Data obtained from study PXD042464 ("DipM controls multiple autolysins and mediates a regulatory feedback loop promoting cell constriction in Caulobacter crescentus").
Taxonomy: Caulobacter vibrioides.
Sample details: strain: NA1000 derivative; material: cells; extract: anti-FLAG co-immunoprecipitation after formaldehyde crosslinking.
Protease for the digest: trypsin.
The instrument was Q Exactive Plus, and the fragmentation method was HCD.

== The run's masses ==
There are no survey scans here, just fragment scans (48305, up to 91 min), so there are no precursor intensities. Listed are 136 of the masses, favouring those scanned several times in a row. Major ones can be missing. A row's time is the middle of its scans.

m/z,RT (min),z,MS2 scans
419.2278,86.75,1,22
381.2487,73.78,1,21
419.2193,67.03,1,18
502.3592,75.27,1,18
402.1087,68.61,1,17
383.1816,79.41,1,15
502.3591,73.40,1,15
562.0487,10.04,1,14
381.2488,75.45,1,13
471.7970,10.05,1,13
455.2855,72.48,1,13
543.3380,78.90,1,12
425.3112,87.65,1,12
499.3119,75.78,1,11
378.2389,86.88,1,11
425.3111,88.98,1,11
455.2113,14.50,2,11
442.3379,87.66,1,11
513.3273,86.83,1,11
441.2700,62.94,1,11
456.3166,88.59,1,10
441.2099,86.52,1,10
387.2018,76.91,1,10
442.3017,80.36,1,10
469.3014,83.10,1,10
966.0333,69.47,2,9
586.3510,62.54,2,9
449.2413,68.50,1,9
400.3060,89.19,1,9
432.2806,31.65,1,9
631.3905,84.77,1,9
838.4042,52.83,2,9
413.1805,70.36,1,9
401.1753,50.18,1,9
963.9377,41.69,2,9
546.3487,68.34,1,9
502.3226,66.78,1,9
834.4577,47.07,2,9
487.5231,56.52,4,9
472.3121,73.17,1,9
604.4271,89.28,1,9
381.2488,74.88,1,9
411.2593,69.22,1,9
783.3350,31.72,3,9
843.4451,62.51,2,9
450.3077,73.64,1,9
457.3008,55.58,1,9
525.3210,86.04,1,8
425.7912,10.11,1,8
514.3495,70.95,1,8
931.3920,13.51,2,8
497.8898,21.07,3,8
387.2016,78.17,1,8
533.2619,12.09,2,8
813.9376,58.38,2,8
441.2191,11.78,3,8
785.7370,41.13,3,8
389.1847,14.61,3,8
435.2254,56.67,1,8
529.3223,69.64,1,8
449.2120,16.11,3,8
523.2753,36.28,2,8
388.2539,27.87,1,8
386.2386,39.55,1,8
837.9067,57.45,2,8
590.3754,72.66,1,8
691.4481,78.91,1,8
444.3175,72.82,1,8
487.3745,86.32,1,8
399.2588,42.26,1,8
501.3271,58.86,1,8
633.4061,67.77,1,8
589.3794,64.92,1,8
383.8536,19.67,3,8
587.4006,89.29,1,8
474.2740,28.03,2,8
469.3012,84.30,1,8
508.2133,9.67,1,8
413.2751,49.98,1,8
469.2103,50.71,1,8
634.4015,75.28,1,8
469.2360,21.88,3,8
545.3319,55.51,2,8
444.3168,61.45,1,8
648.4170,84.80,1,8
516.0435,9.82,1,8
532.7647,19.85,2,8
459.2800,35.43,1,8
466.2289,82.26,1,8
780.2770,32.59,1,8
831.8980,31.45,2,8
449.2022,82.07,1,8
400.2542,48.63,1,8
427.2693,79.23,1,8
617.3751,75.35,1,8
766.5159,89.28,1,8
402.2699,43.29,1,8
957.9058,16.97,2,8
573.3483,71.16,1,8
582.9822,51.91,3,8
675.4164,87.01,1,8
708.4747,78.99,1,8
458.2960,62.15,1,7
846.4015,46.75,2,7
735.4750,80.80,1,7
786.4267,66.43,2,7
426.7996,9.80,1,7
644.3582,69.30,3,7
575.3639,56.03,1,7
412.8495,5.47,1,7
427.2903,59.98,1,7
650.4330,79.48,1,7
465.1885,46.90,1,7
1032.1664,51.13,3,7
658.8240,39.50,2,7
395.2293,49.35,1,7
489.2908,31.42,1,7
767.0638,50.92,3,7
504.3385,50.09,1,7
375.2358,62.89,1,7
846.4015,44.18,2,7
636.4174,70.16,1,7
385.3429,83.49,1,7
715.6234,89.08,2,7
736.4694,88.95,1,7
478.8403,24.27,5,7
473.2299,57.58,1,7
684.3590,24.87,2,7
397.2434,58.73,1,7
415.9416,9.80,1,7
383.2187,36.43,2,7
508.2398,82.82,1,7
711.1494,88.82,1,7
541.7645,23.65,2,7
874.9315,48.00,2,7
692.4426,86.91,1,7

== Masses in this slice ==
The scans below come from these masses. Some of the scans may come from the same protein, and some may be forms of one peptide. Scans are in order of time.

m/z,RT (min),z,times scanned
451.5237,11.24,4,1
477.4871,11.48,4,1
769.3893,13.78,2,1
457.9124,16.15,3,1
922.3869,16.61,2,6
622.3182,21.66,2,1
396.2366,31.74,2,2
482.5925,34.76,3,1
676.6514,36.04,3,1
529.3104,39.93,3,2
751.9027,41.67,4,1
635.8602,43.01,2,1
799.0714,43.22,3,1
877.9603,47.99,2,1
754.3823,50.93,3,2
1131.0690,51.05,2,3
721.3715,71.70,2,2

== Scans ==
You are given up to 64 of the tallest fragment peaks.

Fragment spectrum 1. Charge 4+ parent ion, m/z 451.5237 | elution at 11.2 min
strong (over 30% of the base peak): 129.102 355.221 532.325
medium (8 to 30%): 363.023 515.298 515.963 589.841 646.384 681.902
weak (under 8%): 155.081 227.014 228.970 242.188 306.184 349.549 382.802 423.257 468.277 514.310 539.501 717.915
Annotation: 514.310 y5, 306.184 y6++, 532.325 y10++, 355.221 y10+++, 589.841 y11++, 646.384 y12++, 681.902 y13++, 242.188 b2, 129.102 y1-H2O
Match: LKQAALDARPKPPRGGK
Conf.: 90%
Runners-up: none in contention
From: Uncharacterized protein (CCNA_00427, A0A0H3C5D8)

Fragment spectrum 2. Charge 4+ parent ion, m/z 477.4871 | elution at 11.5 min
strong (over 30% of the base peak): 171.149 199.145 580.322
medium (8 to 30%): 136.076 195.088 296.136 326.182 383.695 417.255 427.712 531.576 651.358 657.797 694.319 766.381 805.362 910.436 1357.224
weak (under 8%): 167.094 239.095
Annotation: 417.255 y3, 580.322 y4, 651.358 y5, 326.182 y5++, 766.381 y6, 383.695 y6++, 910.436 y8, 657.797 y12++, 805.362 y15++, 199.145 b2, 171.149 a2, 167.094 internal-GH-CO, 195.088 internal-GH, 296.136 internal-TGH, 136.076 immonium Y
Match: VVVTGHTDTSGSDAYNRK
Conf.: 90%
Runners-up: none in contention
From: Peptidoglycan-associated outer membrane lipoprotein (CCNA_00784, A0A0H3C7T2)

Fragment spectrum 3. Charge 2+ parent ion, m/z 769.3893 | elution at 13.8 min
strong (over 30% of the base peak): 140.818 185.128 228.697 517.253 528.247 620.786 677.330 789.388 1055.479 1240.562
Annotation: 789.388 y8, 1055.479 y10, 528.247 y10++, 1240.562 y13, 620.786 y13++, 677.330 y14++, 185.128 b2
Match: IAIGGAHESSGQASPR
Conf.: 90%
Runners-up: none in contention
From: PhoH-like protein (phoH, A0A0H3C556)

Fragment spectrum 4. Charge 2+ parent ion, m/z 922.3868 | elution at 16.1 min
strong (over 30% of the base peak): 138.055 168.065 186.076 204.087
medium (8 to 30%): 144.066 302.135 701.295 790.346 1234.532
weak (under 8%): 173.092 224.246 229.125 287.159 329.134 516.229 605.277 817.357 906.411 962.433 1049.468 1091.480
Annotation: none made
Match: unidentified

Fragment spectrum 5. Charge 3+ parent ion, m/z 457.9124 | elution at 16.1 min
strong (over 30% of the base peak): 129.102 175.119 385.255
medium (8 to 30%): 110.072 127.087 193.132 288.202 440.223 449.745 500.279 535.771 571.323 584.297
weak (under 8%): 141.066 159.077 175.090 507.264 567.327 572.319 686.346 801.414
Annotation: 175.119 y1, 288.202 y2, 385.255 y3, 193.132 y3++, 500.279 y4, 571.323 y5, 686.346 y6, 801.414 b8, 567.327 b6-H2O, 141.066 internal-GT-H2O, 159.077 internal-GT
Match: KALNGTTDADPIR
Conf.: 99%
Runners-up: none in contention
From: Phosphate regulon transcriptional regulatory protein PhoB (phoB, A0A0H3C4Z4)

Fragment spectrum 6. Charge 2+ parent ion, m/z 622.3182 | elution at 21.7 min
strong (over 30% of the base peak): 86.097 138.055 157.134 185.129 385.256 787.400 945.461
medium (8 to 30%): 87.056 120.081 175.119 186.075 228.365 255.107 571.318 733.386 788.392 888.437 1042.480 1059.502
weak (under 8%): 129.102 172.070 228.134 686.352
Against scan 5, the neutral mass is about 128.09 Da lighter. The peaks in common include that scan's y1, y3, y5 and y6.
Annotation: 175.119 y1, 385.256 y3, 571.318 y5, 686.352 y6, 787.400 y7, 888.437 y8, 945.461 y9, 1059.502 y10, 185.129 b2, 1042.480 y10-NH3, 157.134 a2, 172.070 internal-NG, 228.134 internal-LN, 86.097 immonium L/I, 87.056 immonium N
Match: ALNGTTDADPIR
Conf.: 99%
Runners-up: none in contention
From: Phosphate regulon transcriptional regulatory protein PhoB (phoB, A0A0H3C4Z4)

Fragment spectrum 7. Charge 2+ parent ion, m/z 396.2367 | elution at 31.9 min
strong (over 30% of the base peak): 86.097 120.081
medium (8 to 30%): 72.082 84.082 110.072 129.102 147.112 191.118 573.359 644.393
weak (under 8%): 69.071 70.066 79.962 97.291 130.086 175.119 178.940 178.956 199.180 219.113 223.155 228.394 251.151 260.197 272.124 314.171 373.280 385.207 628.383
Annotation: 147.112 y1, 260.197 y2, 373.280 y3, 573.359 y5, 644.393 y6, 219.113 b2, 129.102 y1-H2O, 130.086 y1-NH3, 191.118 a2, 272.124 internal-AAE, 314.171 internal-AEI, 385.207 internal-AAEI, 84.082 immonium K-NH3, 86.097 immonium L/I, 120.081 immonium F
Match: FAAEILK
Conf.: 99%
Runners-up: none in contention
From: Old yellow enzyme (OYE)-family NADH:flavin oxidoreductase (CCNA_02213, A0A0H3C8H7)

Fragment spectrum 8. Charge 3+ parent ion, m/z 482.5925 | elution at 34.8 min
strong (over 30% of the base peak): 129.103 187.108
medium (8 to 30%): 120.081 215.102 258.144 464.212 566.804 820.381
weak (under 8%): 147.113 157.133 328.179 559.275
Annotation: 147.113 y1, 559.275 y5, 820.381 y7, 566.804 y10++, 215.102 b2, 129.103 y1-H2O, 258.144 y2-H2O, 187.108 a2, 120.081 immonium F
Match: DVVAIKFNPADEK
Conf.: 90%
Runners-up: none in contention
From: Beta-barrel assembly machine (BAM) protein BamE (bamE, A0A0H3C826)

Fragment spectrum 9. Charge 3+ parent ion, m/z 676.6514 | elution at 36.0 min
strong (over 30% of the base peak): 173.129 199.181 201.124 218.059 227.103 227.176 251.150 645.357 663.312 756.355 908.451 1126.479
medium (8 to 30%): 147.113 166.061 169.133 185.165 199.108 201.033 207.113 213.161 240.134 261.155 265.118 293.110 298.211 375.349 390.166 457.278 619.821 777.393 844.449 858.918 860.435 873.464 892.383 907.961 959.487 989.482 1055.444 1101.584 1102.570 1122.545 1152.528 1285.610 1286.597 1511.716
Annotation: 147.113 y1, 844.449 y7, 959.487 y8, 1122.545 y9, 1285.610 y10, 1511.716 y12, 756.355 y12++, 218.059 b2, 390.166 internal-PEY
Match: GC[+57.0215]LSVPEYYDEVERPSK
Conf.: 90%
Runners-up: none in contention
From: Peptide deformylase (def, B8GYE3)

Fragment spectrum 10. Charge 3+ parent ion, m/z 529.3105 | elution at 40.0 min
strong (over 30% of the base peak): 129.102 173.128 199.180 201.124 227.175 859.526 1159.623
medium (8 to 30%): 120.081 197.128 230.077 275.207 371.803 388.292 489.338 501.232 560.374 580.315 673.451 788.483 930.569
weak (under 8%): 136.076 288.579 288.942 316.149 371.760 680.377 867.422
Annotation: 275.207 y2, 388.292 y3, 489.338 y4, 560.374 y5, 673.451 y6, 788.483 y7, 859.526 y8, 930.569 y9, 1159.623 y11, 580.315 y11++, 680.377 y13++, 227.175 b2, 129.102 y1-H2O, 199.180 a2, 173.128 internal-TV-CO, 201.124 internal-TV, 230.077 internal-DN, 316.149 internal-TVD
Match: ILTVDNAADLATLKK
Conf.: 99%
Runners-up: none in contention
From: Peptide deformylase (def, B8GYE3)

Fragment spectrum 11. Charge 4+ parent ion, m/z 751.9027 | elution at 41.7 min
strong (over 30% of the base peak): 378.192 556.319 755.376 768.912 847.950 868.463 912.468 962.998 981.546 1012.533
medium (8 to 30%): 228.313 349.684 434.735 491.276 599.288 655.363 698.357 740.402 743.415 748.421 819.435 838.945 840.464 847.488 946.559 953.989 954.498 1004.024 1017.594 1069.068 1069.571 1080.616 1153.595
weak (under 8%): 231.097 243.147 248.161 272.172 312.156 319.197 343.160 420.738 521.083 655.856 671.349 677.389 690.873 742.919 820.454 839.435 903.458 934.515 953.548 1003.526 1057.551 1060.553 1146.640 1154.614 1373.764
Annotation: 272.172 y2, 243.147 y4++, 556.319 y5, 671.349 y6, 1153.595 y11, 655.363 y12++, 690.873 y13++, 740.402 y14++, 768.912 y15++, 819.435 y16++, 847.950 y17++, 912.468 y18++, 962.998 y19++, 1012.533 y20++, 1069.068 y21++, 599.288 b5, 698.357 b6, 349.684 b6++, 755.376 b7, 378.192 b7++, 868.463 b8, 434.735 b8++, 981.546 b9, 491.276 b9++, 1080.616 b10, 655.856 b12++, 838.945 y17-H2O++, 903.458 y18-H2O++, 953.989 y19-H2O++, 954.498 y19-NH3++, 1003.526 y20-H2O++, 1004.024 y20-NH3++, 1060.553 y21-NH3++, 839.435 b17-H2O++, 840.464 a8, 953.548 a9, 231.097 internal-TE, 343.160 internal-LND, 1069.571 y21++ M+1
Match: RAENQVGLIVTEGTGVARPASLNDANVPR
Conf.: 99%
Runners-up: none in contention
From: Old yellow enzyme (OYE)-family NADH:flavin oxidoreductase (CCNA_02213, A0A0H3C8H7)
Likely also present: KNLEAVVASVTAATK/2 at m/z 751.43, with 248.161 y2, 319.197 y3, 748.421 y8, 847.488 y9, 946.559 y10, 1017.594 y11, 1146.640 y12, 1373.764 y14

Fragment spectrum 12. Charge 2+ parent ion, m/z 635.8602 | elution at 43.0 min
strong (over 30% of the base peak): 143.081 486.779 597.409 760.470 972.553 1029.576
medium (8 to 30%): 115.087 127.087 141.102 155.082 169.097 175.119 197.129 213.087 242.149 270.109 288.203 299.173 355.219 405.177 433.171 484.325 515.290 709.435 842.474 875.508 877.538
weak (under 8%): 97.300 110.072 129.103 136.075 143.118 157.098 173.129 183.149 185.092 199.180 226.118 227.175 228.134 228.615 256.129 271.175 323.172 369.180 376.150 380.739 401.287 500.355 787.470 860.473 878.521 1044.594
Annotation: 175.119 y1, 288.203 y2, 401.287 y3, 500.355 y4, 597.409 y5, 760.470 y6, 380.739 y6++, 972.553 y8, 486.779 y8++, 1029.576 y9, 515.290 y9++, 143.081 b2, 242.149 b3, 299.173 b4, 271.175 y2-NH3, 115.087 a2, 127.087 internal-GP-CO, 129.103 internal-VG-CO, 155.082 internal-GP, 157.098 internal-VG, 185.092 internal-PD-CO, 197.129 internal-PV, 199.180 internal-II-CO, 213.087 internal-PD, 227.175 internal-II, 228.134 internal-AVG, 270.109 internal-GPD, 376.150 internal-PDY, 433.171 internal-GPDY, 136.075 immonium Y
Match: AAVGPDYPVIIR
Conf.: 99%
Runners-up: none in contention
From: Old yellow enzyme (OYE)-family NADH:flavin oxidoreductase (CCNA_02213, A0A0H3C8H7)

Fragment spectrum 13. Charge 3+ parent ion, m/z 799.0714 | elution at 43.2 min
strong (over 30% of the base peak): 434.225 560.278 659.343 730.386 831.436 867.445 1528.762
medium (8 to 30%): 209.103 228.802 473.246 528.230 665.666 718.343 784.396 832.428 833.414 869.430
Annotation: 473.246 y5, 560.278 y6, 659.343 y7, 730.386 y8, 867.445 y9, 434.225 y9++, 718.343 b6, 831.436 b7, 1528.762 b14, 833.414 b15++, 209.103 internal-HA, 528.230 internal-PLSDD
Match: SRTPEFLPLSDDAVHAVSGPSGR
Conf.: 90%
Runners-up: none in contention
From: PhoH-like protein (phoH, A0A0H3C556)

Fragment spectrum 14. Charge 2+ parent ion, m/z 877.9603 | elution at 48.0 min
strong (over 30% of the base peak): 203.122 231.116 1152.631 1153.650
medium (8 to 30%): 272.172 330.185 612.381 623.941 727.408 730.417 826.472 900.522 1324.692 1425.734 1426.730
Annotation: 272.172 y2, 612.381 y5, 727.408 y6, 826.472 y7, 1152.631 y10, 1324.692 y12, 1425.734 y13, 231.116 b2, 330.185 b3, 203.122 a2, 1426.730 y13 M+1
Match: MVVTGDPTQVDLLNPR
Conf.: 99%
Runners-up: none in contention
From: PhoH-like protein (phoH, A0A0H3C556)

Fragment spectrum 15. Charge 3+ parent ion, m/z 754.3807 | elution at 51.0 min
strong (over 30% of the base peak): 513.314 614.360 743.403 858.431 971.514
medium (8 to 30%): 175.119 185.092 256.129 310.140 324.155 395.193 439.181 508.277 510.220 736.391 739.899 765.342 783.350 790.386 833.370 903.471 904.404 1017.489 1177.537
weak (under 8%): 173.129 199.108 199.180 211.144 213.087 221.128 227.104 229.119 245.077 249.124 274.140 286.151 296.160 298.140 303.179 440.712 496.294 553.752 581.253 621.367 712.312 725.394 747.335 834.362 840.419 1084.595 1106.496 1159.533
Annotation: 175.119 y1, 303.179 y2, 513.314 y4, 614.360 y5, 743.403 y6, 858.431 y7, 971.514 y8, 1084.595 y9, 739.899 y13++, 274.140 b3, 712.312 b7, 783.350 b8, 1106.496 b11, 1177.537 b12, 286.151 y2-NH3, 725.394 y6-H2O, 840.419 y7-H2O, 185.092 b2-H2O, 256.129 b3-H2O, 765.342 b8-H2O, 1159.533 b12-H2O, 199.108 internal-TP, 211.144 internal-PI, 213.087 internal-PD, 227.104 internal-PE, 229.119 internal-LD, 245.077 internal-DE, 298.140 internal-EAP, 310.140 internal-PPD, 324.155 internal-PPE, 395.193 internal-EAPP, 439.181 internal-PPDE, 508.277 internal-PPEAL, 510.220 internal-PPDEA
Match: TTAPPDEAPPEALLDETPIQR
Conf.: 99%
Runners-up: none in contention
From: Uncharacterized protein (CCNA_00427, A0A0H3C5D8)

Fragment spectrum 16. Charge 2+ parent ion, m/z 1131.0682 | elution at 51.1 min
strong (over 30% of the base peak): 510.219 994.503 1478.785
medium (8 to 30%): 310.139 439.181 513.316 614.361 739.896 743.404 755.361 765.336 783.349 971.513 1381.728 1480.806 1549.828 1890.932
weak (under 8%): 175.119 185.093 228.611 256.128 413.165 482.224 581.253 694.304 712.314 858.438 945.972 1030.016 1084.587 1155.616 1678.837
The same neutral mass as scan 15, in a different charge state and at about the same time. The peaks in common include that scan's y1, y4, y5, y6, y7, y8, y9 and y13++.
Annotation: 175.119 y1, 513.316 y4, 614.361 y5, 743.404 y6, 858.438 y7, 971.513 y8, 1084.587 y9, 1381.728 y12, 1478.785 y13, 739.896 y13++, 1549.828 y14, 1890.932 y17, 945.972 y17++, 994.503 y18++, 1030.016 y19++, 712.314 b7, 783.349 b8, 185.093 b2-H2O, 256.128 b3-H2O, 694.304 b7-H2O, 765.336 b8-H2O, 755.361 a8, 310.139 internal-PPD, 413.165 internal-PDEA, 439.181 internal-PPDE, 510.219 internal-PPDEA
Match: TTAPPDEAPPEALLDETPIQR
Conf.: 99%
Runners-up: none in contention
From: Uncharacterized protein (CCNA_00427, A0A0H3C5D8)

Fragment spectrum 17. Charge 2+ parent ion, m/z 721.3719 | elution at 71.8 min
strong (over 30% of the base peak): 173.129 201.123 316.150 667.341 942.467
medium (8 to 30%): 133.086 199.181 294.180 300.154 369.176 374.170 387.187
Annotation: 294.180 y2, 667.341 y5, 942.467 y7, 201.123 b2, 316.150 b3, 387.187 b4, 369.176 b4-H2O, 173.129 a2, 300.154 internal-LDA, 374.170 internal-PFE
Match: SLDALFQPFEFK
Conf.: 99%
Runners-up: none in contention
From: Old yellow enzyme (OYE)-family NADH:flavin oxidoreductase (CCNA_02213, A0A0H3C8H7)

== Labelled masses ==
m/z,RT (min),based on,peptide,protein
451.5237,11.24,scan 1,LKQAALDARPKPPRGGK,Uncharacterized protein (A0A0H3C5D8)
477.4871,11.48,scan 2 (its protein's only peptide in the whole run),VVVTGHTDTSGSDAYNRK,Peptidoglycan-associated outer membrane lipoprotein (A0A0H3C7T2) (rests on one peptide)
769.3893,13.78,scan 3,IAIGGAHESSGQASPR,phoH
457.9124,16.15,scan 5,KALNGTTDADPIR,phoB
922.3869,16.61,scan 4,unlabelled,-
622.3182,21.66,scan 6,ALNGTTDADPIR,phoB
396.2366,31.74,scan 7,FAAEILK,Old yellow enzyme (OYE)-family NADH:flavin oxidoreductase (A0A0H3C8H7)
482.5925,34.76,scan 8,DVVAIKFNPADEK,bamE
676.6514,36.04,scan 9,GC[+57.0215]LSVPEYYDEVERPSK,def
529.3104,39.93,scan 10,ILTVDNAADLATLKK,def
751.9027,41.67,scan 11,RAENQVGLIVTEGTGVARPASLNDANVPR,Old yellow enzyme (OYE)-family NADH:flavin oxidoreductase (A0A0H3C8H7)
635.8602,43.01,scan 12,AAVGPDYPVIIR,Old yellow enzyme (OYE)-family NADH:flavin oxidoreductase (A0A0H3C8H7)
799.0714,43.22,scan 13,SRTPEFLPLSDDAVHAVSGPSGR,phoH
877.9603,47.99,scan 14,MVVTGDPTQVDLLNPR,phoH
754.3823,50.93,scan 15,TTAPPDEAPPEALLDETPIQR,Uncharacterized protein (A0A0H3C5D8)
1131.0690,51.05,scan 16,TTAPPDEAPPEALLDETPIQR,Uncharacterized protein (A0A0H3C5D8)
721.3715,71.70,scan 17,SLDALFQPFEFK,Old yellow enzyme (OYE)-family NADH:flavin oxidoreductase (A0A0H3C8H7)

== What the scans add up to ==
- Scans 1, 15 and 16: 2 peptides of Uncharacterized protein (CCNA_00427, A0A0H3C5D8). These scans cover residues 2-22 and 26-42 of its 62 residues.
- Scans 3, 13 and 14: 3 peptides of PhoH-like protein (phoH, A0A0H3C556). These scans cover residues 2-24, 80-95 and 249-264 of its 314 residues.
- Scans 5 and 6: 2 peptides of Phosphate regulon transcriptional regulatory protein PhoB (phoB, A0A0H3C4Z4). These scans cover residues 204-216 of its 230 residues.
- Scans 7, 11, 12 and 17: 4 peptides of Old yellow enzyme (OYE)-family NADH:flavin oxidoreductase (CCNA_02213, A0A0H3C8H7). These scans cover residues 2-13, 47-75, 199-205 and 209-220 of its 363 residues.
- Scans 9 and 10: 2 peptides of Peptide deformylase (def, B8GYE3). These scans cover residues 6-20 and 97-113 of its 173 residues.